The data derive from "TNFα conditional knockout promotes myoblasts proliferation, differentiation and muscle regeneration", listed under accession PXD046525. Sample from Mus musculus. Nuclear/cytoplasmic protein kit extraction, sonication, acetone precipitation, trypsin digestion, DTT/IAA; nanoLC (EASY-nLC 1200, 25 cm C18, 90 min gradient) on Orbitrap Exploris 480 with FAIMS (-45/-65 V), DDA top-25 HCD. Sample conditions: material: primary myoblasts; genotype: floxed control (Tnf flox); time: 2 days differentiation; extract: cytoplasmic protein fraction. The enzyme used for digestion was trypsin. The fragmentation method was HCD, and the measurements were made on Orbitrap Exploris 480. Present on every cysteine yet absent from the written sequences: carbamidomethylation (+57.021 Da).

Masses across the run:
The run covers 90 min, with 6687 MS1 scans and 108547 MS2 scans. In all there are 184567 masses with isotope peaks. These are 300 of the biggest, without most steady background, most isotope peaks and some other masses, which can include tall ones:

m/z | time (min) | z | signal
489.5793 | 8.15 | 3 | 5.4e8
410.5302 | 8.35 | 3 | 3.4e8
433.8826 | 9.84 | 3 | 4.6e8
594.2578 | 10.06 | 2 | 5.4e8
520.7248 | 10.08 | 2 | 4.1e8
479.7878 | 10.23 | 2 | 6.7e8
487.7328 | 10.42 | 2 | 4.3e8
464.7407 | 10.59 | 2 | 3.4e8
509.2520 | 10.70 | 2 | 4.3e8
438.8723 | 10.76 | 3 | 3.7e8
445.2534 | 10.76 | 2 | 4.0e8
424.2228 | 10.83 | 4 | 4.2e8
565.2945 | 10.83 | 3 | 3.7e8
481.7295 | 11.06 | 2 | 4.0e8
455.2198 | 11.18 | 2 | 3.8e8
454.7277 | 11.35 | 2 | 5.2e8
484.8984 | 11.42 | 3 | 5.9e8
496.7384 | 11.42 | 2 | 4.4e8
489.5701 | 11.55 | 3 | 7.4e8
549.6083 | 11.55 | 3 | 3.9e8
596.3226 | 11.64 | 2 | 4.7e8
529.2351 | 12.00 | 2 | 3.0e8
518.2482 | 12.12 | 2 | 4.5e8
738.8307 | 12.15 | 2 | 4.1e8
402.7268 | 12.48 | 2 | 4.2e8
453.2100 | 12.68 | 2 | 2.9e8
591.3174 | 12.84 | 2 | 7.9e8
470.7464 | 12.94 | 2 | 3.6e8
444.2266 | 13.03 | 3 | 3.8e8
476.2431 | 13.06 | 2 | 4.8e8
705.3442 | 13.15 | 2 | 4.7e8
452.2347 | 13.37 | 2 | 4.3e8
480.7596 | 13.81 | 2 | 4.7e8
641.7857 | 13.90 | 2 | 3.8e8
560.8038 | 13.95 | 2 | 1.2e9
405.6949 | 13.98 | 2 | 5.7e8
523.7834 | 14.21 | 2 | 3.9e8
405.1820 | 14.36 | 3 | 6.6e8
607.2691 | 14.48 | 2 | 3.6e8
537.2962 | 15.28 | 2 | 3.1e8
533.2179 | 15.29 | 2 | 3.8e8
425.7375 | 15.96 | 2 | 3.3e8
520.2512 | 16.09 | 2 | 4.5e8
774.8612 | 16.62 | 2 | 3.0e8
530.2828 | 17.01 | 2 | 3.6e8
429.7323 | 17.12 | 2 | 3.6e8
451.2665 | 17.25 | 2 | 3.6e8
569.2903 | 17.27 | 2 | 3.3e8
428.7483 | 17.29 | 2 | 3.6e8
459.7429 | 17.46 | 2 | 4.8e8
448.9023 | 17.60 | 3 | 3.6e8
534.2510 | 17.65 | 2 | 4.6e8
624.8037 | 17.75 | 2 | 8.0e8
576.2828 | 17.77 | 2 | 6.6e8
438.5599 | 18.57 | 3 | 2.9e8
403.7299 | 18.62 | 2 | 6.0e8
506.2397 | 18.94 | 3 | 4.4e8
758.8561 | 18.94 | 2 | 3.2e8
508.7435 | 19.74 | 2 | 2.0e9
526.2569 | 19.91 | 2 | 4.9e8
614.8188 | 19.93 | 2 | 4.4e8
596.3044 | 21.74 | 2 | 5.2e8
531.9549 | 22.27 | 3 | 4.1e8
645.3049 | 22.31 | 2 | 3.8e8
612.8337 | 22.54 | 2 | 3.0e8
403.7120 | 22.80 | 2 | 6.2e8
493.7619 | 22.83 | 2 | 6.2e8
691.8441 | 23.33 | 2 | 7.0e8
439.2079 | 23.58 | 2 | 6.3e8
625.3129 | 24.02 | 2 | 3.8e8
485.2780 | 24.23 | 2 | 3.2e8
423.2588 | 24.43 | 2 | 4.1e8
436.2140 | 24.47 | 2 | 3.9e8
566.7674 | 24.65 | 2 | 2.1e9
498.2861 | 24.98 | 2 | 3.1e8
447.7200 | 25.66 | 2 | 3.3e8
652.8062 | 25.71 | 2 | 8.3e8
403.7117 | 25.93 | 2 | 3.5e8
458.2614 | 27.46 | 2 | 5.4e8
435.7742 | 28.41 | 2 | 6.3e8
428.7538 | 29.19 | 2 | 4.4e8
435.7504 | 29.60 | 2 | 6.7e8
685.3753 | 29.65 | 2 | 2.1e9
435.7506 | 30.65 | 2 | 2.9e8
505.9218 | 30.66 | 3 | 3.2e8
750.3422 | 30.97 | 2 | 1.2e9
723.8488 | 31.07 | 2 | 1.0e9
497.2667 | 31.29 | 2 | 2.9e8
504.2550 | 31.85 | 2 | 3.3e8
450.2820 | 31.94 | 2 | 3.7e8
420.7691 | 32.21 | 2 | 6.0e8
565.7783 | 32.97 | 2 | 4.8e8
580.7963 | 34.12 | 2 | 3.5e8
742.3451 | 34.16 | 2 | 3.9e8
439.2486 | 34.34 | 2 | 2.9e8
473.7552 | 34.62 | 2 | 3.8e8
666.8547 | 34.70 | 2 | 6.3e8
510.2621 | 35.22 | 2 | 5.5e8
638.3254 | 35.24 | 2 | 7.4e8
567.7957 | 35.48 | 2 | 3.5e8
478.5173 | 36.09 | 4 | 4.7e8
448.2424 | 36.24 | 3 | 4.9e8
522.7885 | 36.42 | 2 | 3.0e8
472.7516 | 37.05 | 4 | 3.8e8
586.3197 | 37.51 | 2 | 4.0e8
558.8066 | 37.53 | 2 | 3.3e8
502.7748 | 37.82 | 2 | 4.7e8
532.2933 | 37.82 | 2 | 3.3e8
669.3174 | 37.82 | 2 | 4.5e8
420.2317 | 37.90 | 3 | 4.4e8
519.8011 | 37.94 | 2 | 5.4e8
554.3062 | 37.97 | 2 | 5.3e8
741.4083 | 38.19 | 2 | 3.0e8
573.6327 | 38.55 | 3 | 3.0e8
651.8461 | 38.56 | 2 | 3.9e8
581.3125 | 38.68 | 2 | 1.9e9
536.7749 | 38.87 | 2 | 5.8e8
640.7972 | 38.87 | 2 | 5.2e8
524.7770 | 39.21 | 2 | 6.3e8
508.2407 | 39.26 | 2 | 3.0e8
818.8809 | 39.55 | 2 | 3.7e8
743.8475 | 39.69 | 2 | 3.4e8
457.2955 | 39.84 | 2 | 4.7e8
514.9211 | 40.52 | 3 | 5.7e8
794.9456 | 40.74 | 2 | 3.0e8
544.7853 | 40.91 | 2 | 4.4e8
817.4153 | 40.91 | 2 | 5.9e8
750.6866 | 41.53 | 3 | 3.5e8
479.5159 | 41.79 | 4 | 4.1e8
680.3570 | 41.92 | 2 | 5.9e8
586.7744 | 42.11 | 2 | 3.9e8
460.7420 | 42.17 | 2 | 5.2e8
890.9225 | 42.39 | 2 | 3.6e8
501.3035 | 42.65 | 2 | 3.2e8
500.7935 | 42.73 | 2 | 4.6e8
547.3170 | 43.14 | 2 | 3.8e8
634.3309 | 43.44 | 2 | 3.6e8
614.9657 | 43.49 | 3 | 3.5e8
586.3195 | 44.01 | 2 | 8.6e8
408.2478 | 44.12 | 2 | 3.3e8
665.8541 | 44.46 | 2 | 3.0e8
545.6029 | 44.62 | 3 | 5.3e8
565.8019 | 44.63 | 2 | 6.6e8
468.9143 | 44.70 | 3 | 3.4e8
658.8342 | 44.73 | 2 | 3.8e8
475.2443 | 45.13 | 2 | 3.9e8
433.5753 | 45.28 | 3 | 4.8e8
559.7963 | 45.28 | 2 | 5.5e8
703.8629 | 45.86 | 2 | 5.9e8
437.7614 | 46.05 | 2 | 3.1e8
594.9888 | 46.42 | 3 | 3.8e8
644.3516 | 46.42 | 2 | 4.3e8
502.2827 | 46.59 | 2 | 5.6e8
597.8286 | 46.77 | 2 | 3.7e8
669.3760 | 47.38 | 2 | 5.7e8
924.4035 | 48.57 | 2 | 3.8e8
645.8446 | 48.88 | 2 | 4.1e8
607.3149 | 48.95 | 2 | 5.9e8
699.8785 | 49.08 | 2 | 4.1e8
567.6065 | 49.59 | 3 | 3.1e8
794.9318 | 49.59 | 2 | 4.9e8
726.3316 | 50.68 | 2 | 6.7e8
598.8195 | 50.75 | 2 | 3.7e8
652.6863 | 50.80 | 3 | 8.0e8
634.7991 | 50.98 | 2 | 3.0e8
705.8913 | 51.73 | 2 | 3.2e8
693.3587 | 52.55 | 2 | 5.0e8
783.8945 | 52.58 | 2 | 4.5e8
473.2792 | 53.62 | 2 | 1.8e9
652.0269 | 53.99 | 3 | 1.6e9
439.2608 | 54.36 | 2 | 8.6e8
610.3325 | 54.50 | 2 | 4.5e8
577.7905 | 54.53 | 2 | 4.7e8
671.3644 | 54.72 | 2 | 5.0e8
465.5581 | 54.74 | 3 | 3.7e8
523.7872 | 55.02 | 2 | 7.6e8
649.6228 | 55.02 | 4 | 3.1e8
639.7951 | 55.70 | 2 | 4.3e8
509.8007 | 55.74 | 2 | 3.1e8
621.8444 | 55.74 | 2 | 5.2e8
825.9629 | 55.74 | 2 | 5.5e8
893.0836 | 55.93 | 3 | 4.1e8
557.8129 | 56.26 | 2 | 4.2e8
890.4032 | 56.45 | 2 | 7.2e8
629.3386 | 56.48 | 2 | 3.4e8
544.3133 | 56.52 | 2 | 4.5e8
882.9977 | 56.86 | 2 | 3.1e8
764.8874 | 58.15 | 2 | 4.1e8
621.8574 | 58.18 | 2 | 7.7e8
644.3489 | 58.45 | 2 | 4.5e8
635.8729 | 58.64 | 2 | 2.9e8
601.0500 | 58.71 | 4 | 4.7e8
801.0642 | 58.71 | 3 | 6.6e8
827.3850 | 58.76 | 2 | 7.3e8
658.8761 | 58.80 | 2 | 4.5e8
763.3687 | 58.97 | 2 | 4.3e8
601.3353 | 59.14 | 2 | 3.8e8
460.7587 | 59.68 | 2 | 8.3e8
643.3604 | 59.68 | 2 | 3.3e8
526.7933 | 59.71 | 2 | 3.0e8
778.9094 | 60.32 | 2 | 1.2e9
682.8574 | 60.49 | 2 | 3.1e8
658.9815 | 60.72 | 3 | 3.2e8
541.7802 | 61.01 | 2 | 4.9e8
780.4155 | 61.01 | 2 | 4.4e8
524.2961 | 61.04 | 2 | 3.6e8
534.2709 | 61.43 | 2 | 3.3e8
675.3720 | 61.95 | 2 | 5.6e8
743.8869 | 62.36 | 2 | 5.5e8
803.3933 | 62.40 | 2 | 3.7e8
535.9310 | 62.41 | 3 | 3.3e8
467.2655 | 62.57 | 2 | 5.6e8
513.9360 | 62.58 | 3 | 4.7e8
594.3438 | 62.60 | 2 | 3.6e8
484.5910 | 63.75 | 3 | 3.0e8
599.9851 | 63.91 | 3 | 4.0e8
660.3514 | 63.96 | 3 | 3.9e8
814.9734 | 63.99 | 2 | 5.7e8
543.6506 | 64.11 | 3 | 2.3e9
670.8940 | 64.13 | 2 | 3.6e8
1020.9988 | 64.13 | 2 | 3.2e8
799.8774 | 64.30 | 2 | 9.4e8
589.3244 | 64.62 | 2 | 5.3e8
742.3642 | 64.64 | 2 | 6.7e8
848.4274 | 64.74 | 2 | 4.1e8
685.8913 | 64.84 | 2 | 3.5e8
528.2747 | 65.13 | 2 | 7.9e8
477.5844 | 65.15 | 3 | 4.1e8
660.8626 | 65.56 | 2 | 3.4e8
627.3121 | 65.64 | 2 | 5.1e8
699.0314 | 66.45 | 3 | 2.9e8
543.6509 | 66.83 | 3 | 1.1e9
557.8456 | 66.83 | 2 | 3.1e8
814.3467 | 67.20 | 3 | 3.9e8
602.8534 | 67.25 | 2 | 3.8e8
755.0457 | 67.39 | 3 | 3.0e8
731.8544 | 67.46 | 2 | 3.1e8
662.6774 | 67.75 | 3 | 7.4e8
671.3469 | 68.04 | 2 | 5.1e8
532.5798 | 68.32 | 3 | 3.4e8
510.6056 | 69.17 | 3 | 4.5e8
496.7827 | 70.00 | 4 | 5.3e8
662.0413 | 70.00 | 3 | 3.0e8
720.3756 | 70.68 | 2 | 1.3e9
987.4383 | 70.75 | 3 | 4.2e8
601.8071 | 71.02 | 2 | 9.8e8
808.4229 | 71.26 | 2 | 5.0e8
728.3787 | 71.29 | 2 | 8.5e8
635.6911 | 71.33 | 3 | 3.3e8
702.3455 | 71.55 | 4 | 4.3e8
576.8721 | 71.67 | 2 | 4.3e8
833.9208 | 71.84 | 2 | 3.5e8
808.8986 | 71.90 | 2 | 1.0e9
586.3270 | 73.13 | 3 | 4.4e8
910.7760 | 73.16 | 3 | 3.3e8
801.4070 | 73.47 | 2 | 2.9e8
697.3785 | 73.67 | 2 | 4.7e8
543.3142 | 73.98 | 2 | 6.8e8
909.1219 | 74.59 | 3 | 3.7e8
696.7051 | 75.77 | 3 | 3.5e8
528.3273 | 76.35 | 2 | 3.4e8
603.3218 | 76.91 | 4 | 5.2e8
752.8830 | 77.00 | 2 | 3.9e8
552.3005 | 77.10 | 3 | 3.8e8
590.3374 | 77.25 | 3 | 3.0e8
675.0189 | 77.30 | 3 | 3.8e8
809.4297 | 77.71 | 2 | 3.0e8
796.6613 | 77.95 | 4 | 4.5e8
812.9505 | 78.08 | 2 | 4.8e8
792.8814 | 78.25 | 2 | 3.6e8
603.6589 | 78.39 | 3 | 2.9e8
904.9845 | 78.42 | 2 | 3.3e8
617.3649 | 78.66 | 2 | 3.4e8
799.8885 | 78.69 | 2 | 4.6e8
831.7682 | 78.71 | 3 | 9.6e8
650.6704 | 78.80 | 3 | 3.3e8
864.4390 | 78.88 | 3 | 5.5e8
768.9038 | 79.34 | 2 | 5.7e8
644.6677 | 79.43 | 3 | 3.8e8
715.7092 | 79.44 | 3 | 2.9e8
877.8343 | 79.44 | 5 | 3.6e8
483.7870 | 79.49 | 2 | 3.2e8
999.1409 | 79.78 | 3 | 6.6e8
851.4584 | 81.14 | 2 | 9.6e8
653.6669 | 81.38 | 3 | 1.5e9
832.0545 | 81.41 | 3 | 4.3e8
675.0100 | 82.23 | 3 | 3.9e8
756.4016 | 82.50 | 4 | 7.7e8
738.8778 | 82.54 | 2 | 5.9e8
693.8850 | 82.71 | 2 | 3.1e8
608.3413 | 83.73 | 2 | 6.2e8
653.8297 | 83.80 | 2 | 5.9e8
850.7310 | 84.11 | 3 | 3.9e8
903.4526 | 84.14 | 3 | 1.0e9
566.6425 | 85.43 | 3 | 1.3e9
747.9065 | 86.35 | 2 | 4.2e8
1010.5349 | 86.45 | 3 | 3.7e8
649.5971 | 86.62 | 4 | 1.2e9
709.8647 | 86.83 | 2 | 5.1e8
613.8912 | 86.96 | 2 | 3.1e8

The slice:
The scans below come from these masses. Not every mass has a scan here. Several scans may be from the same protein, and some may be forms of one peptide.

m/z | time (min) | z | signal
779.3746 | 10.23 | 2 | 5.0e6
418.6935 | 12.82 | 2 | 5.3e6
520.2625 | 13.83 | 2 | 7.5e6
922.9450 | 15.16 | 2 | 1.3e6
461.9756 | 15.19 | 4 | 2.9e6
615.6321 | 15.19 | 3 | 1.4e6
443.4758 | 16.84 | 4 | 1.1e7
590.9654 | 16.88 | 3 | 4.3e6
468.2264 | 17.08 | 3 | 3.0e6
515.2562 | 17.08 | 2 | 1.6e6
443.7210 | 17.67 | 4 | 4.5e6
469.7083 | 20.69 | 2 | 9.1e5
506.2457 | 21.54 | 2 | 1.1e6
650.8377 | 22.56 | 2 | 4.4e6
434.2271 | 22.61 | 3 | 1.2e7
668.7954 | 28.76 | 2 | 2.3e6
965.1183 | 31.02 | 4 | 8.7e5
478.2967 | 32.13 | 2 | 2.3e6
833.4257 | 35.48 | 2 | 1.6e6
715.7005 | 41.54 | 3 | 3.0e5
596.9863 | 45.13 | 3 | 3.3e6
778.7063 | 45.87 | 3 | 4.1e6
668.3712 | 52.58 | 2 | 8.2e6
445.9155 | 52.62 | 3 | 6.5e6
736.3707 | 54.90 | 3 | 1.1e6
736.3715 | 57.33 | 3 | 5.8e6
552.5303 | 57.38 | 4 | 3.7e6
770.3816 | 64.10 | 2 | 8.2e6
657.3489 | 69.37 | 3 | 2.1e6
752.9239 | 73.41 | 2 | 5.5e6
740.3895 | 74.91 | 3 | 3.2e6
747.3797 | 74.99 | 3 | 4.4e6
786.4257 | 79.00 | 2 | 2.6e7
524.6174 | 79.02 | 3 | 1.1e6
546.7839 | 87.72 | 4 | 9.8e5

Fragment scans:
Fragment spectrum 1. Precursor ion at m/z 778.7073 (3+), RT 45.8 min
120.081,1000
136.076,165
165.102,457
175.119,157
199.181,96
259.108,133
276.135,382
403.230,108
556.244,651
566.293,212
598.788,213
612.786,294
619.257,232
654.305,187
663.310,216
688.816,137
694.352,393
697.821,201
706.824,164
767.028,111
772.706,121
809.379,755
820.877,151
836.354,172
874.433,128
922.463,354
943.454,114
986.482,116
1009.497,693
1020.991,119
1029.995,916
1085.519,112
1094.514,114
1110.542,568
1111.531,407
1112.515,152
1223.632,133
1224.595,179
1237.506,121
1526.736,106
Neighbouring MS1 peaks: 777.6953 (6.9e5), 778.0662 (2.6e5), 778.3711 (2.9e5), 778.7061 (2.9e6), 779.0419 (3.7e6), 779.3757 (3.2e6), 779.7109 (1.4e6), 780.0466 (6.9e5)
Top candidate: unknown

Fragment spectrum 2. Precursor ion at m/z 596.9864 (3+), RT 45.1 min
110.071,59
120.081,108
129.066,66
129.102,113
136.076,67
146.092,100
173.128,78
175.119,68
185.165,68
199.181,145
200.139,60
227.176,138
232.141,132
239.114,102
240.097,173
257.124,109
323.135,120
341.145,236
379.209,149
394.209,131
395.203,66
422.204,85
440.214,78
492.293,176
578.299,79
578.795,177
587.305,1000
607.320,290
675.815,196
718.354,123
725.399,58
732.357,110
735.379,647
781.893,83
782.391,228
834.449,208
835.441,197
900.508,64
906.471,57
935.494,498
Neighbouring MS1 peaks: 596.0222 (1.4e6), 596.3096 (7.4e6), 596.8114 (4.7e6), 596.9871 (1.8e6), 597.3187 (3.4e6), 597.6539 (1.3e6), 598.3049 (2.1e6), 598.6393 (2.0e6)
Top candidate: LIVIGCGTSYHAAVATR
Estimated probability: 0.90
Runners-up: none
Peak labels: y13²⁺ = 675.815, a2 = 199.181, b2 = 227.176, y14²⁺ = 732.357, y15²⁺ = 781.893, y1 = 175.119, imm Y = 136.076, imm H = 110.071, y7 = 725.399

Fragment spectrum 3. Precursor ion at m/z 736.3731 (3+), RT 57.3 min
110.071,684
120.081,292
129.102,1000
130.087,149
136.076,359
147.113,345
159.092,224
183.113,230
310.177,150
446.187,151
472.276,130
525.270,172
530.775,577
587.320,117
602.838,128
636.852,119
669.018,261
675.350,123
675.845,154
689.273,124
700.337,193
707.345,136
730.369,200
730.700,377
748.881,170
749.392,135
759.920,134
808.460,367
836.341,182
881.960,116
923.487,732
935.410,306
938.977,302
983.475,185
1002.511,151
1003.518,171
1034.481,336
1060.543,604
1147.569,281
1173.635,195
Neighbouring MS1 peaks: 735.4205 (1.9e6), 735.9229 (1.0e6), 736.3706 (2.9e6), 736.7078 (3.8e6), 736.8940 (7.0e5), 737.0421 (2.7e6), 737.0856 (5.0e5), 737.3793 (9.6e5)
Top candidate: SDKDNEFVVIHN(deam)GIITNYK
Estimated probability: 0.99
Runners-up: none
Peak labels: y1-H2O = 129.102, y8 = 923.487, imm H = 110.071, y9 = 1060.543, y9²⁺ = 530.775, parent-NH3³⁺ = 730.700, y7 = 808.460, imm Y = 136.076, y1 = 147.113, b9 = 1034.481, b8 = 935.410, y16²⁺ = 938.977, imm F = 120.081, b10 = 1147.569, y17³⁺ = 669.018, parent-H2O³⁺ = 730.369, y10 = 1173.635, b12²⁺ = 700.337, b7 = 836.341, y4 = 525.270, b4 = 446.187, y2 = 310.177, y1-NH3 = 130.087, y13²⁺ = 759.920, b6 = 689.273, y11²⁺ = 636.852, y10²⁺ = 587.320

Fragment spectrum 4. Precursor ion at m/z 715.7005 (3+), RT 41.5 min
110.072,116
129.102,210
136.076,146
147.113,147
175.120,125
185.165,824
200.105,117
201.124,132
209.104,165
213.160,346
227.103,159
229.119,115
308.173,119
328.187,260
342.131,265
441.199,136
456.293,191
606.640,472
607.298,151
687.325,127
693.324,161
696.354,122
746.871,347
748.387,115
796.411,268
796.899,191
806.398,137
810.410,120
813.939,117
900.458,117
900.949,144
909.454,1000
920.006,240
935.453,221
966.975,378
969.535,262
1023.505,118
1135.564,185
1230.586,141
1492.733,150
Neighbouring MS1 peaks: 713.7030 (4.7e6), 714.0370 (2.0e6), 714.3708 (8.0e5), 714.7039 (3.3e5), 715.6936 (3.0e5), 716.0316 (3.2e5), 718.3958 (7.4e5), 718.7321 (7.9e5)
Top candidate: VLDPEVTQQTVELKEECK
Estimated probability: 0.99
Runners-up: none
Peak labels: y15²⁺ = 909.454, a2 = 185.165, y15³⁺ = 606.640, y16²⁺ = 966.975, y12²⁺ = 746.871, b2 = 213.160, y13²⁺ = 796.411, int(DPE) = 342.131, b3 = 328.187, y7 = 935.453, y1-H2O = 129.102, y9 = 1135.564, y5 = 693.324, int(PE) = 227.103, y12 = 1492.733, y1 = 147.113, y15-NH3²⁺ = 900.949, int(DPEV) = 441.199, int(VT) = 201.124, y11²⁺ = 696.354, y17²⁺ = 1023.505, y15-H2O²⁺ = 900.458, int(LD) = 229.119

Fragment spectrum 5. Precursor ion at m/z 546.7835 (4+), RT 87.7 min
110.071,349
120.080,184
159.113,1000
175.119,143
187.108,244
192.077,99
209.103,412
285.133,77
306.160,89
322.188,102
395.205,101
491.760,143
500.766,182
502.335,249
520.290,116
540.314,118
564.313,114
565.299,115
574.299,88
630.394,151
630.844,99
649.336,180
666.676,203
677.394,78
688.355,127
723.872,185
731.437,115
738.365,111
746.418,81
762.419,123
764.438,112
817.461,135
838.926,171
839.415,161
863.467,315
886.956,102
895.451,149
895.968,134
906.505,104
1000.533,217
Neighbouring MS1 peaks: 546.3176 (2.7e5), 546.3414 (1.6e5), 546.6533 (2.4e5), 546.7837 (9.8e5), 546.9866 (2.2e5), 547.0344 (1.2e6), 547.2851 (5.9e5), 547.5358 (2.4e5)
Top candidate: SVAHITEADLFHTIETLMR
Estimated probability: 0.99
Runners-up: none
Peak labels: a2 = 159.113, int(AH) = 209.103, imm H = 110.071, y7 = 863.467, b2 = 187.108, y8 = 1000.533, y17³⁺ = 666.676, y12²⁺ = 723.872, imm F = 120.080, y8²⁺ = 500.766, y5 = 649.336, y14²⁺ = 838.926, y15²⁺ = 895.451, y8-H2O²⁺ = 491.760, y1 = 175.119, y11²⁺ = 688.355, y6 = 762.419, y4 = 520.290, y9-H2O²⁺ = 565.299, int(AHI) = 322.188, y15-NH3²⁺ = 886.956, b4 = 395.205, y10²⁺ = 630.844, y2 = 306.160, y9²⁺ = 574.299, int(FH) = 285.133
Likely also present: DVVHILSAATQTLLR [z=3] - y4 = 502.335, b5 = 564.313, y5 = 630.394, y6 = 731.437, b9 = 906.505

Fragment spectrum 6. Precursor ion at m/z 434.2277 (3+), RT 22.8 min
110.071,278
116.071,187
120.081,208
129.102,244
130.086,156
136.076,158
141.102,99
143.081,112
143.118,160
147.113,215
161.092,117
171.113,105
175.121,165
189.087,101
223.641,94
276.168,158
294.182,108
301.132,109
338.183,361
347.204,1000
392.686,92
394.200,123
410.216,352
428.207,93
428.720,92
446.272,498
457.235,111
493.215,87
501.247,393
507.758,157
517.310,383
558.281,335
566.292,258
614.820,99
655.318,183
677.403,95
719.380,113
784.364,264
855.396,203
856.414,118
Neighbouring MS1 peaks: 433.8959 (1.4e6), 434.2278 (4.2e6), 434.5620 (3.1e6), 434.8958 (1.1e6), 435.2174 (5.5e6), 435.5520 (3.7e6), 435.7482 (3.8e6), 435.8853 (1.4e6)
Top candidate: SIHYPGEAVATR
Estimated probability: 0.99
Runners-up: none
Peak labels: y3 = 347.204, y4 = 446.272, b4 = 501.247, y5 = 517.310, b3 = 338.183, imm H = 110.071, b7 = 784.364, b8 = 855.396, b6 = 655.318, y1 = 175.121, int(AV-CO) = 143.118, imm Y = 136.076, y2 = 276.168, int(HY) = 301.132, int(AV) = 171.113, y4²⁺ = 223.641, b8²⁺ = 428.207, b7²⁺ = 392.686

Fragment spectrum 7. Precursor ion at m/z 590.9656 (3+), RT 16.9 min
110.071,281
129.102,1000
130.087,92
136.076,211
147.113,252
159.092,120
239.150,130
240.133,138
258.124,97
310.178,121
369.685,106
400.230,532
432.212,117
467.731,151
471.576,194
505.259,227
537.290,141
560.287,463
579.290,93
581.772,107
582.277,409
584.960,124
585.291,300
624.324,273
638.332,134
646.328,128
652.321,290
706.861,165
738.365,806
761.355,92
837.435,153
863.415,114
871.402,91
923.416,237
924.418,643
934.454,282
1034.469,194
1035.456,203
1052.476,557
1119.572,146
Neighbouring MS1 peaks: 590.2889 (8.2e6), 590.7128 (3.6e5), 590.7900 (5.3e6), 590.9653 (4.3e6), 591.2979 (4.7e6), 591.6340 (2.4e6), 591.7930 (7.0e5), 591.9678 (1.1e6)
Top candidate: WATHGVPNAVNSHPQR
Estimated probability: 0.99
Runners-up: none
Peak labels: y6 = 738.365, y3 = 400.230, y10²⁺ = 560.287, parent-NH3³⁺ = 585.291, b6 = 652.321, b9 = 934.454, imm H = 110.071, y5 = 624.324, y14³⁺ = 505.259, y13³⁺ = 471.576, y13²⁺ = 706.861, y7 = 837.435, b9²⁺ = 467.731, y10 = 1119.572, y4 = 537.290, y12²⁺ = 638.332, parent-H2O³⁺ = 584.960, imm W = 159.092, b8²⁺ = 432.212, b8 = 863.415, y6²⁺ = 369.685, b2 = 258.124

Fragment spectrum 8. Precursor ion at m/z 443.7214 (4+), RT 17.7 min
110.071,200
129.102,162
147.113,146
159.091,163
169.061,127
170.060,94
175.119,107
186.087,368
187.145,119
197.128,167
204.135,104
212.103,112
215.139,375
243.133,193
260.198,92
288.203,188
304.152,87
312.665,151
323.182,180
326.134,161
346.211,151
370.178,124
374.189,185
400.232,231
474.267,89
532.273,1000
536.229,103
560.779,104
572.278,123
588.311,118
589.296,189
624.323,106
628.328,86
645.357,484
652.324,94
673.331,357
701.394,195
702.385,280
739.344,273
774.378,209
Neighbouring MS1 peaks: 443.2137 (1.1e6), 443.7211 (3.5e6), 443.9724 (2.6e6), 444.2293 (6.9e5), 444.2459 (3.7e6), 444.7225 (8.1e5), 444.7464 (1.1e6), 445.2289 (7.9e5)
Relative to scan 7, this peptide measures about 0.98 Da heavier. Recurring here: that scan's b6, y3 and y5. Moved by the same mass, divided by the ion's charge: that scan's y6 to 739.344, y6²⁺ to 370.178, y10²⁺ to 560.779.
Top candidate: WATHGVPNAVN(deam)SHPQR
Estimated probability: 0.85
Runners-up: none
Peak labels: y6 = 739.344, y3 = 400.232, imm H = 110.071, y10³⁺ = 374.189, imm W = 159.091, y5²⁺ = 312.665, y6²⁺ = 370.178, y1 = 175.119, y5 = 624.323, y10²⁺ = 560.779, b6 = 652.324, y5-NH3²⁺ = 304.152

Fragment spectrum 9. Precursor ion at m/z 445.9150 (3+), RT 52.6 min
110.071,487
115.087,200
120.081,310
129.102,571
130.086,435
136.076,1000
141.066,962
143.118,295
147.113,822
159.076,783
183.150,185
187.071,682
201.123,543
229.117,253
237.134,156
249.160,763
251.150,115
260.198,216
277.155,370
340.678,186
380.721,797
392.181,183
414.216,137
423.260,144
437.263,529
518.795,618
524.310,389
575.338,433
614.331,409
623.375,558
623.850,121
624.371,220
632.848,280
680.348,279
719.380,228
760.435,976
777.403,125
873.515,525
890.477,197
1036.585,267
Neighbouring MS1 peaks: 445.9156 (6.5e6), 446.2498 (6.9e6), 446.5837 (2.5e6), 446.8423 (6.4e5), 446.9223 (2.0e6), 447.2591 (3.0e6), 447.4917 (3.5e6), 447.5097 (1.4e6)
Top candidate: ADLYIHVTYIK
Estimated probability: 0.99
Runners-up: none
Peak labels: imm Y = 136.076, y6 = 760.435, y1 = 147.113, y6²⁺ = 380.721, a2 = 159.076, int(LY-CO) = 249.160, b2 = 187.071, y8²⁺ = 518.795, y1-H2O = 129.102, y5 = 623.375, int(VT) = 201.123, y7²⁺ = 437.263, y7 = 873.515, imm H = 110.071, y1-NH3 = 130.086, y9²⁺ = 575.338, y4 = 524.310, int(LY) = 277.155, y10²⁺ = 632.848, y8 = 1036.585, int(DL) = 229.117, y2 = 260.198, int(DLY) = 392.181, int(HV) = 237.134, y3 = 423.260, int(YIH) = 414.216, y10-H2O²⁺ = 623.850, int(IH) = 251.150

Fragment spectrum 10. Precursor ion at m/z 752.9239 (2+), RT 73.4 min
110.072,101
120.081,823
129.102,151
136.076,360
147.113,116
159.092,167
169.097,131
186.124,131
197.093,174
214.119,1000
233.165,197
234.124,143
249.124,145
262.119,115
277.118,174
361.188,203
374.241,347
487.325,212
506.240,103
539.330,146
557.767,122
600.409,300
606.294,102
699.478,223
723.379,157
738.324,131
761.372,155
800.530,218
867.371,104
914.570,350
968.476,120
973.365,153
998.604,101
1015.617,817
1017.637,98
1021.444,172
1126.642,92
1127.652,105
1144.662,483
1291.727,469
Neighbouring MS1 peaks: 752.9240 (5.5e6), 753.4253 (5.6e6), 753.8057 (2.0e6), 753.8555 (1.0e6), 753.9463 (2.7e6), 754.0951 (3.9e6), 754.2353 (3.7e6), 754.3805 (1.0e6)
Top candidate: VNFETNTVLLGGLK
Estimated probability: 0.99
Runners-up: none
Peak labels: b2 = 214.119, imm F = 120.081, y10 = 1015.617, y11 = 1144.662, y12 = 1291.727, y9 = 914.570, y4 = 374.241, y6 = 600.409, y7 = 699.478, y8 = 800.530, y5 = 487.325, b3 = 361.188, b2-NH3 = 197.093, int(FE) = 277.118, y1-H2O = 129.102, int(FE-CO) = 249.124, int(NF-CO) = 234.124, a2 = 186.124, y1 = 147.113, int(NF) = 262.119, y11-H2O iso1 = 1127.652, y11-H2O = 1126.642

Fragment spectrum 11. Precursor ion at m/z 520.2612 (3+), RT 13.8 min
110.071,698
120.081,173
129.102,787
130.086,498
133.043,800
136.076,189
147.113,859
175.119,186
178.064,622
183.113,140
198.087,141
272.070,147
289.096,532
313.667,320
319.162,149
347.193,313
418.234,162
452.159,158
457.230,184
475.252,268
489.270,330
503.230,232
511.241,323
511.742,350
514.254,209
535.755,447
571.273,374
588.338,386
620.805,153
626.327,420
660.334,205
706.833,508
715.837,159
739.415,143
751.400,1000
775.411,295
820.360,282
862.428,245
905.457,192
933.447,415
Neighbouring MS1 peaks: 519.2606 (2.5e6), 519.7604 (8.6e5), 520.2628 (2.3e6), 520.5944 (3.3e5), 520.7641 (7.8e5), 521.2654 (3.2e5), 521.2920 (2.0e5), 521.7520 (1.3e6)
Top candidate: RLDSSTCLHAVGDK
Estimated probability: 0.99
Runners-up: none
Peak labels: y1 = 147.113, imm C(cam) = 133.043, y1-H2O = 129.102, imm H = 110.071, b13²⁺ = 706.833, y1-NH3 = 130.086, b9²⁺ = 535.755, y6 = 626.327, b8 = 933.447, b10²⁺ = 571.273, y5 = 489.270, y6²⁺ = 313.667, b7 = 820.360, parent-H2O³⁺ = 514.254, b6 = 660.334, a8 = 905.457, y4 = 418.234, b11²⁺ = 620.805, y3 = 319.162, y7 = 739.415
Likely also present: CQYLQAEK [z=2] - b2 = 289.096, y3 = 347.193, b3 = 452.159, y4 = 475.252, y5 = 588.338, y6 = 751.400

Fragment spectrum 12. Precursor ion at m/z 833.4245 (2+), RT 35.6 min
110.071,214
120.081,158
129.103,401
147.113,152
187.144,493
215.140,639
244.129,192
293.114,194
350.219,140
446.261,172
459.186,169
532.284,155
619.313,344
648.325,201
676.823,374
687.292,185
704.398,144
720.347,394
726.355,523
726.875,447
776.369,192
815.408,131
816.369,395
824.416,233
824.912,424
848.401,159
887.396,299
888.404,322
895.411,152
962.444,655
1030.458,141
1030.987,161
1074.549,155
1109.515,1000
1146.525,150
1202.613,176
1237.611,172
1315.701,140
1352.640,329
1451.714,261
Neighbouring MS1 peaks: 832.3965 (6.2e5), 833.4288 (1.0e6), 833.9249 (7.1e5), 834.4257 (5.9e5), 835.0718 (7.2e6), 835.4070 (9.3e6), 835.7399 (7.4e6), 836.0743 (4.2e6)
Top candidate: TLVDKFNQGMANTAR
Estimated probability: 0.99
Runners-up: none
Peak labels: y10 = 1109.515, y9 = 962.444, b2 = 215.140, y13²⁺ = 726.355, a2 = 187.144, parent-NH3²⁺ = 824.912, y7 = 720.347, y12²⁺ = 676.823, y11²⁺ = 619.313, y12 = 1352.640, y13 = 1451.714, parent-H2O²⁺ = 824.416, int(DK) = 244.129, y11 = 1237.611, y8 = 848.401, imm F = 120.081, y5 = 532.284, b6 = 704.398

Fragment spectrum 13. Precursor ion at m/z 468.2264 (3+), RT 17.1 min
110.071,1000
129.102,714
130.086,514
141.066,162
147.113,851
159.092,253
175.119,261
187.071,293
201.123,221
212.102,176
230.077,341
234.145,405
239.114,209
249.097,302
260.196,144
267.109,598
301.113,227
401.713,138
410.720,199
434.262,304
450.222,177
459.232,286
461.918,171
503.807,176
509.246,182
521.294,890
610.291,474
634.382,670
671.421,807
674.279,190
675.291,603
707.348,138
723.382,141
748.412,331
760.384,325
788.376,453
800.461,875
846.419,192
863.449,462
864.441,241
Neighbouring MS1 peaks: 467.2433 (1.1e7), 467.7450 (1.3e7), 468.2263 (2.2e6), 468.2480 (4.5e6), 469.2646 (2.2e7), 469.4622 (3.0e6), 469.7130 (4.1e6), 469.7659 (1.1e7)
Top candidate: LDSSTCLHAVGDK
Estimated probability: 0.60
Runners-up: none
Peak labels: imm H = 110.071, y1 = 147.113, y1-H2O = 129.102, y1-NH3 = 130.086, a2 = 201.123, y8²⁺ = 450.222

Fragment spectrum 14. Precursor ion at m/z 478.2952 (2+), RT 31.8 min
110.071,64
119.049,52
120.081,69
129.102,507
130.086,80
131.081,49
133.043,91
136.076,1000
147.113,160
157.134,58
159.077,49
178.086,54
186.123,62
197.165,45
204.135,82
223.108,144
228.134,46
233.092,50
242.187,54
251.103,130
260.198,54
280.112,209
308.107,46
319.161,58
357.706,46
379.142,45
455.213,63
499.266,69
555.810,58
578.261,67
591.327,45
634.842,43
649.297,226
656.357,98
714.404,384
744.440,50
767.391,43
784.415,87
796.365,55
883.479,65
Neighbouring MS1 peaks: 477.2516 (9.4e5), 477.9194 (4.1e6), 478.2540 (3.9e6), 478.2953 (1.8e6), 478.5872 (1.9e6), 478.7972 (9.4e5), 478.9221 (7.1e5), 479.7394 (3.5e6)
Top candidate: KIPEDILK
Estimated probability: 0.90
Runners-up: none
Peak labels: y1-H2O = 129.102, y6 = 714.404, y1 = 147.113, y1-NH3 = 130.086, y2 = 260.198, b2 = 242.187, y6²⁺ = 357.706

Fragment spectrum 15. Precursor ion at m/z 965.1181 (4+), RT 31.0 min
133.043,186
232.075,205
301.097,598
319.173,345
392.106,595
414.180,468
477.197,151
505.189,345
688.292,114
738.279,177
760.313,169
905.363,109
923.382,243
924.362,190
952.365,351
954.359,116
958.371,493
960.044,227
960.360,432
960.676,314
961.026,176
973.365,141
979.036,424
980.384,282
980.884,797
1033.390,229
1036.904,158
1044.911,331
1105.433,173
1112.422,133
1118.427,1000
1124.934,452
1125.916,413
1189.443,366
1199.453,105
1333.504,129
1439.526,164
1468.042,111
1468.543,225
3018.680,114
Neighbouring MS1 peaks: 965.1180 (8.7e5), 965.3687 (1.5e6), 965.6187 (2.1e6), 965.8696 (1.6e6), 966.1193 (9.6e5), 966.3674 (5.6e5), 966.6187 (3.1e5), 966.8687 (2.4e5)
Top candidate: ACCLPGTYGPDCQECQGGSERPCSGN(deam)GYCSGDGSR
Estimated probability: 0.80
Runners-up: none
Peak labels: y31³⁺ = 1118.427, y19²⁺ = 980.884, b3 = 392.106, y9 = 958.371, y21²⁺ = 1124.934, y27³⁺ = 979.036, y22²⁺ = 1189.443, y18²⁺ = 952.365, b4 = 505.189, y3 = 319.173, y20²⁺ = 1044.911, b9 = 980.384, b8 = 923.382, y28³⁺ = 1033.390, y27²⁺ iso1 = 1468.543, b2 = 232.075, imm C(cam) = 133.043, y7 = 738.279, b7 = 760.313, y26²⁺ = 1439.526, a4 = 477.197, y11-H2O = 1112.422, y24²⁺ = 1333.504, y27²⁺ = 1468.042, b8-H2O = 905.363, y12-H2O = 1199.453

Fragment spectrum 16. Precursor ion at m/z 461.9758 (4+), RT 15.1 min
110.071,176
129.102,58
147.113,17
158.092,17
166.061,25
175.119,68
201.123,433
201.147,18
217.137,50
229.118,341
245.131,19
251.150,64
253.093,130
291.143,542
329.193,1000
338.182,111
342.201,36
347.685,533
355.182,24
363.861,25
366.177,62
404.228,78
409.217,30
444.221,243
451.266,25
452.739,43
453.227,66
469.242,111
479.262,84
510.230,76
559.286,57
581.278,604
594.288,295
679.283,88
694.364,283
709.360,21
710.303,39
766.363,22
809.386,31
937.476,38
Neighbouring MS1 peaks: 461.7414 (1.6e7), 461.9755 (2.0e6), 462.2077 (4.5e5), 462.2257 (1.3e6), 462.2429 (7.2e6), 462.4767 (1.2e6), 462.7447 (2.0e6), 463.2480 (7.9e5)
Top candidate: KADGVHTVEPTEAGDYR
Estimated probability: 0.90
Runners-up: none
Peak labels: y5 = 581.278, y5²⁺ = 291.143, imm H = 110.071, y2 = 338.182, b9²⁺ = 469.242, y4 = 510.230, y1 = 175.119, b11-H2O²⁺ = 559.286, y6 = 710.303, b9 = 937.476, b7²⁺ = 355.182, b7 = 709.360, y1-NH3 = 158.092
Likely also present: DIIHDPGR [z=2] - b2 = 229.118, y3 = 329.193, b3 = 342.201, y4 = 444.221, b4 = 479.262, b5 = 594.288, y6 = 694.364

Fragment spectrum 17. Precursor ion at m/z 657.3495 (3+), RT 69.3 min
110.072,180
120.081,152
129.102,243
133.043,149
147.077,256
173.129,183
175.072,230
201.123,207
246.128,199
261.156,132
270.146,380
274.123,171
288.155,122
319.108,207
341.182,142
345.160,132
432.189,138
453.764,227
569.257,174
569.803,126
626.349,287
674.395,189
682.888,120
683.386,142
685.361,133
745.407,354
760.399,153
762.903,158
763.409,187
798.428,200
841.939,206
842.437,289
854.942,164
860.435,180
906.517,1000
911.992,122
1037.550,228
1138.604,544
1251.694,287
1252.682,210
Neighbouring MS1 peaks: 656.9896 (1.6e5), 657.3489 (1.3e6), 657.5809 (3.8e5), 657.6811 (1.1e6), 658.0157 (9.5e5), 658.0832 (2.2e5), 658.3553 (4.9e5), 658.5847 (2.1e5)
Top candidate: SSLSACIITMPAHLVQNK
Estimated probability: 0.90
Runners-up: none
Peak labels: y8 = 906.517, y10 = 1138.604, b3-H2O = 270.146, y15²⁺ iso1 = 842.437, y11 = 1251.694, y11²⁺ = 626.349, a2 = 147.077, y1-H2O = 129.102, b2 = 175.072, y9 = 1037.550, y8²⁺ = 453.764, int(SL) = 201.123, int(SAC) = 319.108, y15²⁺ = 841.939, y14²⁺ = 798.428, int(CI-CO) = 246.128, y13²⁺ iso1 = 763.409, int(SL-CO) = 173.129, imm H = 110.072, int(CI) = 274.123, y13²⁺ = 762.903, imm C(cam) = 133.043, y12²⁺ iso1 = 683.386, int(LSAC) = 432.189, int(ACI) = 345.160, y2 = 261.156, y10²⁺ = 569.803, b3 = 288.155, y12²⁺ = 682.888

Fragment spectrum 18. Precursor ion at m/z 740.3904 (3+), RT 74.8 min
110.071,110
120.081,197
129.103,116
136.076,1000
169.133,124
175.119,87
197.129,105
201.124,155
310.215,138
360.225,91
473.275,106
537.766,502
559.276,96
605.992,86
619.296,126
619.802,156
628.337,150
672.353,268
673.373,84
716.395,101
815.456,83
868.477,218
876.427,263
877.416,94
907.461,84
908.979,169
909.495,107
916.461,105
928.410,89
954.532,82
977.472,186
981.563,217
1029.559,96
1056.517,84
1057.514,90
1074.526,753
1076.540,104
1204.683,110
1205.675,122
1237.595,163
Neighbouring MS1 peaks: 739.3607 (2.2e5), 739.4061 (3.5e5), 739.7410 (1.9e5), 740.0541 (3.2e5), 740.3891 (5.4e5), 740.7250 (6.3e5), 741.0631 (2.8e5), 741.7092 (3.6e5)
Top candidate: LSTEQIPVLYPTCNIENVK isolated at M+1
Estimated probability: 0.99
Runners-up: none
Peak labels: imm Y = 136.076, y9 = 1074.526, y9²⁺ = 537.766, b6 = 672.353, y7 = 876.427, b8 = 868.477, b9 = 981.563, y8 = 977.472, y10 = 1237.595, y10²⁺ iso1 = 619.802, b2 = 201.124, int(IPV) = 310.215, y10²⁺ = 619.296, int(PV-CO) = 169.133, y1-H2O = 129.103, int(PVLY) = 473.275, int(PV) = 197.129, y6 = 716.395, b5 = 559.276, y3 = 360.225, y9-H2O iso1 = 1057.514, y9-H2O = 1056.517

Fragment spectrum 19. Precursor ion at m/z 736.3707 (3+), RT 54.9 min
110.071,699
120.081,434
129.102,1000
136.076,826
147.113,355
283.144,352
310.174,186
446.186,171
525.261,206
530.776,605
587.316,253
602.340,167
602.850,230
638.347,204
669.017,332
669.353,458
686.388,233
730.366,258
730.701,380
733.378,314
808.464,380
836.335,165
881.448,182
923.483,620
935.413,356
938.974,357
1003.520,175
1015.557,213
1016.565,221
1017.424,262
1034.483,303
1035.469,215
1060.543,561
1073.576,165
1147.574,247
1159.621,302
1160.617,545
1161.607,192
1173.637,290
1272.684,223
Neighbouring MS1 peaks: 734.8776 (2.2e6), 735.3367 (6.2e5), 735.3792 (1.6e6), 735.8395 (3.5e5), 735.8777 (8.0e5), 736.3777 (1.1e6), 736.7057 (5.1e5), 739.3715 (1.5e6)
The same precursor as scan 3, but 2 min earlier. Recurring here: scan 3's y7, y8, y9, y9²⁺, y10, y10²⁺, y16²⁺ and y17³⁺.
Top candidate: SDKDNEFVVIHN(deam)GIITNYK
Estimated probability: 0.99
Runners-up: none
Peak labels: y1-H2O = 129.102, imm Y = 136.076, imm H = 110.071, y8 = 923.483, y9²⁺ = 530.776, y9 = 1060.543, y17³⁺ iso1 = 669.353, imm F = 120.081, parent-NH3³⁺ = 730.701, y7 = 808.464, y16²⁺ = 938.974, b8 = 935.413, y1 = 147.113, y17³⁺ = 669.017, b9 = 1034.483, y10 = 1173.637, parent-H2O³⁺ = 730.366, y10²⁺ = 587.316, b10 = 1147.574, y12²⁺ = 686.388, y11 = 1272.684, y4 = 525.261, y5 = 638.347, y2 = 310.174, y15²⁺ = 881.448, b4 = 446.186, b7 = 836.335

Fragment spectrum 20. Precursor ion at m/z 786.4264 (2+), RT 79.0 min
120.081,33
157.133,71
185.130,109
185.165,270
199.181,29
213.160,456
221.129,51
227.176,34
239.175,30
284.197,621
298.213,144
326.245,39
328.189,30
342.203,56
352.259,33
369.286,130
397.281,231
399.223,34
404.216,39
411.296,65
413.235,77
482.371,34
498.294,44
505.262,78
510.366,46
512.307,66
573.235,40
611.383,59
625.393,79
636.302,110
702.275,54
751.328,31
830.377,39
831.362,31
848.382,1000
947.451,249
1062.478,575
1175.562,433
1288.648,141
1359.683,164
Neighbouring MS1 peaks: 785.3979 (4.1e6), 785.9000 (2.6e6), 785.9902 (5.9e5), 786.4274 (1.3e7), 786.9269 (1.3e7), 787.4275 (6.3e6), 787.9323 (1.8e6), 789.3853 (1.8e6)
Top candidate: VLALLDVPDMTQEK
Estimated probability: 0.99
Runners-up: none
Peak labels: y7 = 848.382, b3 = 284.197, y9 = 1062.478, b2 = 213.160, y10 = 1175.562, a2 = 185.165, y8 = 947.451, b4 = 397.281, y12 = 1359.683, int(LAL) = 298.213, y11 = 1288.648, a4 = 369.286, y5 = 636.302, int(LA) = 185.130, b6 = 625.393, y4 = 505.262, int(LA-CO) = 157.133, int(LALL) = 411.296, int(LLD) = 342.203, int(PDMTQE) = 702.275, b5 = 510.366, int(PDMTQ) = 573.235, y7-H2O = 830.377, y3 = 404.216, int(LL) = 227.176, a5 = 482.371, y7-NH3 = 831.362, y6 = 751.328, int(LDV) = 328.189, int(LL-CO) = 199.181

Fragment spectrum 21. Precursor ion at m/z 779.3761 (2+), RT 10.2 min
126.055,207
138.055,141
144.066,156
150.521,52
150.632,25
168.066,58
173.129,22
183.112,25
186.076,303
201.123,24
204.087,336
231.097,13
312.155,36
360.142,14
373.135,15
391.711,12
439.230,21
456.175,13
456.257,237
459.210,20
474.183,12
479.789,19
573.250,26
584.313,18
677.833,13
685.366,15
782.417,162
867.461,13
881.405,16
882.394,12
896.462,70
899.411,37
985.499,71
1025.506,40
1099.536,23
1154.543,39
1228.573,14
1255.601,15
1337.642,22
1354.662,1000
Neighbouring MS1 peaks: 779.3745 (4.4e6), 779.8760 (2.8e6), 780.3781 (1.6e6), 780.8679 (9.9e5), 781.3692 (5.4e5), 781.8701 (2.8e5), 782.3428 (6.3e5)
Top candidate: VTEENPTQPPSR and O-linked sugar of composition HexNAc1 (+203.079 Da), position not fixed by the fragments
Estimated probability: 0.90
Runners-up: none
Peak labels: Y0 = 1354.662, oxonium HexNAc = 204.087, oxonium HexNAc-H2O = 186.076, y4 = 456.257, y7 = 782.417, oxonium HexNAc fragment = 144.066, oxonium HexNAc fragment = 138.055, y8 = 896.462, oxonium HexNAc-2H2O = 168.066, y9 = 1025.506, y10 = 1154.543, b8 = 899.411, b3-H2O = 312.155, b5 = 573.250, b2-H2O = 183.112, b2 = 201.123, a2 = 173.129, y4-NH3 = 439.230, b4 = 459.210, y5 = 584.313, b8-H2O = 881.405, int(EEN) = 373.135, y6 = 685.366, y11 = 1255.601, int(TEE) = 360.142, Y0²⁺ = 677.833, int(TE) = 231.097, int(TEEN) = 474.183, y7²⁺ = 391.711, b8-NH3 = 882.394

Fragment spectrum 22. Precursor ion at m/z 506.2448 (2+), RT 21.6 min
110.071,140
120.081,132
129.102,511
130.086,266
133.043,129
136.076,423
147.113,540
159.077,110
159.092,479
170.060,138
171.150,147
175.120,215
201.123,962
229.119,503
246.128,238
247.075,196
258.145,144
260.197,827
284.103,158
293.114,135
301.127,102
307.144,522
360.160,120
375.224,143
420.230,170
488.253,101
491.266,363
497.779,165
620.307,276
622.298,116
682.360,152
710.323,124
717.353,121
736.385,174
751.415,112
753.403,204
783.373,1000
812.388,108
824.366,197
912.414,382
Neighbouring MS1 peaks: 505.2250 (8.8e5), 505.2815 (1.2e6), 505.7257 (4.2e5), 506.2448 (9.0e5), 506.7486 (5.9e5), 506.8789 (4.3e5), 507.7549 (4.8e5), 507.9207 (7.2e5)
Top candidate: VEYEALCK
Estimated probability: 0.99
Runners-up: none
Peak labels: y6 = 783.373, a2 = 201.123, y1 = 147.113, y2 = 307.144, y1-H2O = 129.102, b2 = 229.119, imm Y = 136.076, y7 = 912.414, y4 = 491.266, y5 = 620.307, y1-NH3 = 130.086, y3 = 420.230, int(EY) = 293.114, imm C(cam) = 133.043

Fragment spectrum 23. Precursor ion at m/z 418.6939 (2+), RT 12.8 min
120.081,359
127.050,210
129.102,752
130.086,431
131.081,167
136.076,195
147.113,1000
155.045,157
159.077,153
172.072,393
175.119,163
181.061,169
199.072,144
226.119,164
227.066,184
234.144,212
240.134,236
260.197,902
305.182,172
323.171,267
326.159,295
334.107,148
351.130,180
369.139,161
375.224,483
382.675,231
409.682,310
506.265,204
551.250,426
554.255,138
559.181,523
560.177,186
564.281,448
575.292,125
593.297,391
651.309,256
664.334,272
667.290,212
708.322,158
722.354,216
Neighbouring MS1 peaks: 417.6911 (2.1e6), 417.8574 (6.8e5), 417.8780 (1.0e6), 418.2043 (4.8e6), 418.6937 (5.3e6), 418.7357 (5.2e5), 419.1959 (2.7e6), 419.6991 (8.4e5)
Top candidate: QDSMDLK
Estimated probability: 0.99
Runners-up: none
Peak labels: y1 = 147.113, y2 = 260.197, y1-H2O = 129.102, b5-H2O = 559.181, y3 = 375.224, y1-NH3 = 130.086, y5 = 593.297, y4 = 506.265, b2-NH3 = 227.066, y6 = 708.322, int(DSM) = 334.107, y5-H2O = 575.292

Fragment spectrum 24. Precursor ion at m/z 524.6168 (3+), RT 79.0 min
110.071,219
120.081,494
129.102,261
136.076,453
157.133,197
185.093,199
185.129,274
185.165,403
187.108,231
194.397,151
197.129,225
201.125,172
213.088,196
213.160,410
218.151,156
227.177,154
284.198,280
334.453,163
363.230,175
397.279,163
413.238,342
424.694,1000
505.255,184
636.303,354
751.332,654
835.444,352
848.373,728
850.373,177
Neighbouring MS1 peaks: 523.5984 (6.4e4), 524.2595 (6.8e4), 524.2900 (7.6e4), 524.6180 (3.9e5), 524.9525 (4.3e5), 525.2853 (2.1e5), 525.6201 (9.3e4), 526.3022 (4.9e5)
Same neutral mass as scan 20, at another charge and at about the same time. Recurring here: scan 20's b2, b3, b4, y4, y5, y6 and y7.
Top candidate: VLALLDVPDMTQEK
Estimated probability: 0.99
Runners-up: none
Peak labels: y7²⁺ = 424.694, y7 = 848.373, y6 = 751.332, b2 = 213.160, a2 = 185.165, y5 = 636.303, int(ALLD) = 413.238, b3 = 284.198, int(LA) = 185.129, y1-H2O = 129.102, int(VP) = 197.129, int(PD-CO) = 185.093, int(LA-CO) = 157.133, int(PD) = 213.088, y4 = 505.255, b4 = 397.279, int(LL) = 227.177

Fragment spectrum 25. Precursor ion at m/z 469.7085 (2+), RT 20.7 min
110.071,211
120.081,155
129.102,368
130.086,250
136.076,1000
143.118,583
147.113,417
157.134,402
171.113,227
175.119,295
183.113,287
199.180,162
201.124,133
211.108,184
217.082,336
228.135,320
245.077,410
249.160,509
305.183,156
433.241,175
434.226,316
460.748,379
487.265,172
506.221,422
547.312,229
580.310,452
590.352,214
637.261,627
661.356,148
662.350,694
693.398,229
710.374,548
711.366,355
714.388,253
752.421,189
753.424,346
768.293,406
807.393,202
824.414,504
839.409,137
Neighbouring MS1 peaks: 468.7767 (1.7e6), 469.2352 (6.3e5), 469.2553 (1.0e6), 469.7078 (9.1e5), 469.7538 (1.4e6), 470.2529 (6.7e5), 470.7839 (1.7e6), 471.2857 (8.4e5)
Top candidate: GLMMSEDR
Estimated probability: 0.85
Runners-up: none
Peak labels: y5 = 637.261, a2 = 143.118, y4 = 506.221, y1 = 175.119, b2 = 171.113

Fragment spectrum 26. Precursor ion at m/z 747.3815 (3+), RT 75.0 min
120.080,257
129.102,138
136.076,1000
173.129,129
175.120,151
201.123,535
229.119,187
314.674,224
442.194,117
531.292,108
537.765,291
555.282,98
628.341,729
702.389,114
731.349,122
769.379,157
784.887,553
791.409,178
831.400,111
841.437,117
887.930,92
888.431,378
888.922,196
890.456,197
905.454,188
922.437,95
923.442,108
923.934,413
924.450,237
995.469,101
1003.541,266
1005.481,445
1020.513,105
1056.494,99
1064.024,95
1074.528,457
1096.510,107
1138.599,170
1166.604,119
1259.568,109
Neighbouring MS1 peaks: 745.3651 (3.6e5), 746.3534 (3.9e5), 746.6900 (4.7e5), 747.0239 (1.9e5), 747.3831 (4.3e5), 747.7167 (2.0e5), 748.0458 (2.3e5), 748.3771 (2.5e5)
Top candidate: unassigned

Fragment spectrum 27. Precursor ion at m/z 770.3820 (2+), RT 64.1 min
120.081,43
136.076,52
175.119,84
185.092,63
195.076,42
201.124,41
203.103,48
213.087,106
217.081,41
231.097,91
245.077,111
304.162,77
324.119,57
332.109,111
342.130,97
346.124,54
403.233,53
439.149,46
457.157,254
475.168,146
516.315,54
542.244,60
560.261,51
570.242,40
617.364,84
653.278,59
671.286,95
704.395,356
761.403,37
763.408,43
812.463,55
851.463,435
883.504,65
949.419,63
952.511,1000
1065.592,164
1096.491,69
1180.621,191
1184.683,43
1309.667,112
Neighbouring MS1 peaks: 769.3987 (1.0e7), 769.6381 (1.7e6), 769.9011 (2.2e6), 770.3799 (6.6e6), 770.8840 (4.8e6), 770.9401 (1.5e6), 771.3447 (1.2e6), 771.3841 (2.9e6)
Top candidate: ETEDITFSTLVER
Estimated probability: 0.99
Runners-up: none
Peak labels: y8 = 952.511, y7 = 851.463, y6 = 704.395, b4-H2O = 457.157, y10 = 1180.621, y9 = 1065.592, b4 = 475.168, y11 = 1309.667, int(ED) = 245.077, b2-H2O = 213.087, b3-H2O = 342.130, b6-H2O = 671.286, b2 = 231.097, y1 = 175.119, y5 = 617.364, y2 = 304.162, int(TED) = 346.124, y4 = 516.315, y3 = 403.233, a2 = 203.103, imm F = 120.081, int(ED-CO) = 217.081, b5-H2O = 570.242

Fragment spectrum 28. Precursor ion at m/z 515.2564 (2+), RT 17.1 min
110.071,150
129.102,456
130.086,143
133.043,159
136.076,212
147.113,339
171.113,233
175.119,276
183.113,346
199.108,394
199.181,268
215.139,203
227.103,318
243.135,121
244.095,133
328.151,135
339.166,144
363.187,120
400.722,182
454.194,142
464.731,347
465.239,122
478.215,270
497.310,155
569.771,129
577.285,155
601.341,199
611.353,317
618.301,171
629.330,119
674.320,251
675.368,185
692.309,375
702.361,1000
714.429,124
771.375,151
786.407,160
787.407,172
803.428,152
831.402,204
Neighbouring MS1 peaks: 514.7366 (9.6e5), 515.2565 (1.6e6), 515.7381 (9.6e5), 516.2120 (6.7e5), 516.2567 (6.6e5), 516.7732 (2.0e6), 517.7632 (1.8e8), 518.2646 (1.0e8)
Top candidate: TPEPNVNMK
Estimated probability: 0.99
Runners-up: none
Peak labels: y6 = 702.361, y1-H2O = 129.102, b2 = 199.108, y8²⁺ = 464.731, y1 = 147.113, a2 = 171.113, y7 = 831.402, y1-NH3 = 130.086, b3 = 328.151

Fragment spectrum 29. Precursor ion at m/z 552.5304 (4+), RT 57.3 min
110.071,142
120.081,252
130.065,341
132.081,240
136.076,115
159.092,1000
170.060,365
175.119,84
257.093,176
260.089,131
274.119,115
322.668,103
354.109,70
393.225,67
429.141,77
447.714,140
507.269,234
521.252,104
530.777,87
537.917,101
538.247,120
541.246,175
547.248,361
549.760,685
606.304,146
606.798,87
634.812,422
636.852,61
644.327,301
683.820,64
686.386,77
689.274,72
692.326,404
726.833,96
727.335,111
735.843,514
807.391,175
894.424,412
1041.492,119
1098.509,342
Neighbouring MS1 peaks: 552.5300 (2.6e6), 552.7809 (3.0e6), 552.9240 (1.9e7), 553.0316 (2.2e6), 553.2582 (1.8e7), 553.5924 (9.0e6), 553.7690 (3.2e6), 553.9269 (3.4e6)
Top candidate: SDKDNEFVVIHN(deam)GIITNYK
Estimated probability: 0.30
Runners-up: none
Peak labels: imm F = 120.081, imm H = 110.071, imm Y = 136.076, y9²⁺ = 530.777, y12²⁺ = 686.386, b6 = 689.274, y11²⁺ = 636.852

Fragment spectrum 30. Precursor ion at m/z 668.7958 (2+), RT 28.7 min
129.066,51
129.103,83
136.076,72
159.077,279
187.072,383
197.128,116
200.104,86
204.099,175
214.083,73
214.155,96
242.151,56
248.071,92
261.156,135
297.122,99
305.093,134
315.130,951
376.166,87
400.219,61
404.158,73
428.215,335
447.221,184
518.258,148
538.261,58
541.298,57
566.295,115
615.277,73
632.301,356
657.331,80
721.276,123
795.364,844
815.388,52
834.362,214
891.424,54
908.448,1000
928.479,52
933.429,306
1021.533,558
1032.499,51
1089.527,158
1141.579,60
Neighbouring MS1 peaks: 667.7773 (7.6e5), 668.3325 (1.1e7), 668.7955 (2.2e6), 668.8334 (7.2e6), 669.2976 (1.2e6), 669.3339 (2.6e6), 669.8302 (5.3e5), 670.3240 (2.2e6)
Top candidate: SCGVVLCEPCR
Estimated probability: 0.90
Runners-up: none
Peak labels: y7 = 933.429, y6 = 834.362, y9 = 1089.527, b3 = 305.093, y5 = 721.276, b2 = 248.071, a4 = 376.166, b4 = 404.158, y8 = 1032.499
Likely also present: DAQILYNAGENK [z=2] - b2 = 187.072, y2 = 261.156, b3 = 315.130, b4 = 428.215, y4 = 447.221, y5 = 518.258, b5 = 541.298, y6 = 632.301, y7 = 795.364, y8 = 908.448, y9 = 1021.533

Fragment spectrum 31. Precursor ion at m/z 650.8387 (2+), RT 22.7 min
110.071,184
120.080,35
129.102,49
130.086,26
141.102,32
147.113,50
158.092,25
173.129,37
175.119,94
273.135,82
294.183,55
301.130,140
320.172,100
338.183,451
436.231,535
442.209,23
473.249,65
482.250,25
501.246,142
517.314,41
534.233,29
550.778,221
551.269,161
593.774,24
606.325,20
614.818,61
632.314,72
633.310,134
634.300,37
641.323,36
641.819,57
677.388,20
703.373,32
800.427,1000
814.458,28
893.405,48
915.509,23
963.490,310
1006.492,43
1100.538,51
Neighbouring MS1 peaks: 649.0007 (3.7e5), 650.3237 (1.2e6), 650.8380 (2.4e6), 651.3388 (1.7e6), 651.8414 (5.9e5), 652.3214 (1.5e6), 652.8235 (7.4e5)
Same neutral mass as scan 6, in a different charge state and at about the same time. The peaks in common include scan 6's b3, b4, y1 and y5.
Top candidate: SIHYPGEAVATR
Estimated probability: 0.99
Runners-up: none
Peak labels: y8 = 800.427, b3 = 338.183, y9 = 963.490, y10²⁺ = 550.778, imm H = 110.071, b4 = 501.246, int(HY) = 301.130, b3-H2O = 320.172, y1 = 175.119, int(HY-CO) = 273.135, a4 = 473.249, y5 = 517.314, a2 = 173.129, y7 = 703.373, y9²⁺ = 482.250, y1-NH3 = 158.092

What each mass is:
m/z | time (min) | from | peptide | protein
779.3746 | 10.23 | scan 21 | VTEENPTQPPSR, carrying O-linked sugar of composition HexNAc1 (+203.079 Da) at an undetermined site | Creld2
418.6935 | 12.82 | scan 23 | QDSMDLK | Gfpt2
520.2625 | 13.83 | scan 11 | RLDSSTCLHAVGDK | Gfpt2
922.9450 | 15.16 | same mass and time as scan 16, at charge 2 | KADGVHTVEPTEAGDYR | Tmed1
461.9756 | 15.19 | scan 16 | KADGVHTVEPTEAGDYR | Tmed1
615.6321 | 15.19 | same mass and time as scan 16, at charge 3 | KADGVHTVEPTEAGDYR | Tmed1
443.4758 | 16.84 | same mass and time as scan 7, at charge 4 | WATHGVPNAVNSHPQR | Gfpt2
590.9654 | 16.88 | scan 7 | WATHGVPNAVNSHPQR | Gfpt2
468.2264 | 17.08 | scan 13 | LDSSTCLHAVGDK (uncertain) | Gfpt2, if the peptide is right
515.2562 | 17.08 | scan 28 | TPEPNVNMK | Elp4
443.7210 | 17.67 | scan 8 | WATHGVPNAVN(deam)SHPQR | Gfpt2
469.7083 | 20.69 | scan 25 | GLMMSEDR | Gfpt2
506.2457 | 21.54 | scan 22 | VEYEALCK | Ift20
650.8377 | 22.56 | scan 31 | SIHYPGEAVATR | Gfpt2
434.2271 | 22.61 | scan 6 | SIHYPGEAVATR | Gfpt2
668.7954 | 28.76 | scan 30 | SCGVVLCEPCR | Trim32
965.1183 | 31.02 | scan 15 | ACCLPGTYGPDCQECQGGSERPCSGN(deam)GYCSGDGSR (uncertain) | Creld2, if the peptide is right
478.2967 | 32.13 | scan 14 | KIPEDILK | Bpnt2
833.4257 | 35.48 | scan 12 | TLVDKFNQGMANTAR | Creld2
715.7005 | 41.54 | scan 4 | VLDPEVTQQTVELKEECK | Ift20
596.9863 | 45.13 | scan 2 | LIVIGCGTSYHAAVATR | Gfpt2
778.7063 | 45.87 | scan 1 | unlabelled | -
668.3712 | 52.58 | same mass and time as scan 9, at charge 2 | ADLYIHVTYIK | Bpnt2
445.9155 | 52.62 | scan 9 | ADLYIHVTYIK | Bpnt2
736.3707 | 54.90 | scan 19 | SDKDNEFVVIHN(deam)GIITNYK | Gfpt2
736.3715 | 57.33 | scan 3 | SDKDNEFVVIHN(deam)GIITNYK | Gfpt2
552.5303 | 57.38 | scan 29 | SDKDNEFVVIHN(deam)GIITNYK (only a guess) | Gfpt2, if the peptide is right
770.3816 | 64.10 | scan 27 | ETEDITFSTLVER | Gfpt2
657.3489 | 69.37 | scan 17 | SSLSACIITMPAHLVQNK | Elp4
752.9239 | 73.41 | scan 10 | VNFETNTVLLGGLK | Gfpt2
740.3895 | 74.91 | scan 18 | LSTEQIPVLYPTCNIENVK isolated at M+1 | Gfpt2
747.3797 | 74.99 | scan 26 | unlabelled | -
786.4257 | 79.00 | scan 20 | VLALLDVPDMTQEK | Bpnt2
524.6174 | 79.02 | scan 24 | VLALLDVPDMTQEK | Bpnt2
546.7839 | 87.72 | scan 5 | SVAHITEADLFHTIETLMR | Cnot1

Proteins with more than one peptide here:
- Scans 2, 3, 6, 7, 8, 10, 11, 18, 19, 23, 25, 27 and 31: 10 peptides of Glutamine--fructose-6-phosphate aminotransferase [isomerizing] 2 (Gfpt2, Q9Z2Z9). These scans cover residues 73-79, 93-127, 161-173, 188-199, 214-232, 241-254, 345-358, 370-386 and 490-497 of its 682 residues. Scans 13 and 29 may belong here too.
- Scans 4 and 22: 2 peptides of Intraflagellar transport protein 20 homolog (Ift20, Q61025). These scans cover residues 21-38 and 109-116 of its 132 residues.
- Scans 9, 14, 20 and 24: 3 peptides of Golgi-resident adenosine 3',5'-bisphosphate 3'-phosphatase (Bpnt2, Q80V26). These scans cover residues 147-154 and 271-295 of its 356 residues.
- Scans 12 and 21: 2 peptides of Protein disulfide isomerase Creld2 (Creld2, Q9CYA0). These scans cover residues 34-48 and 336-347 of its 350 residues. Scan 15 may belong here too.
- Scans 17 and 28: 2 peptides of Elongator complex protein 4 (Elp4, Q9ER73). These scans cover residues 149-157 and 292-309 of its 422 residues.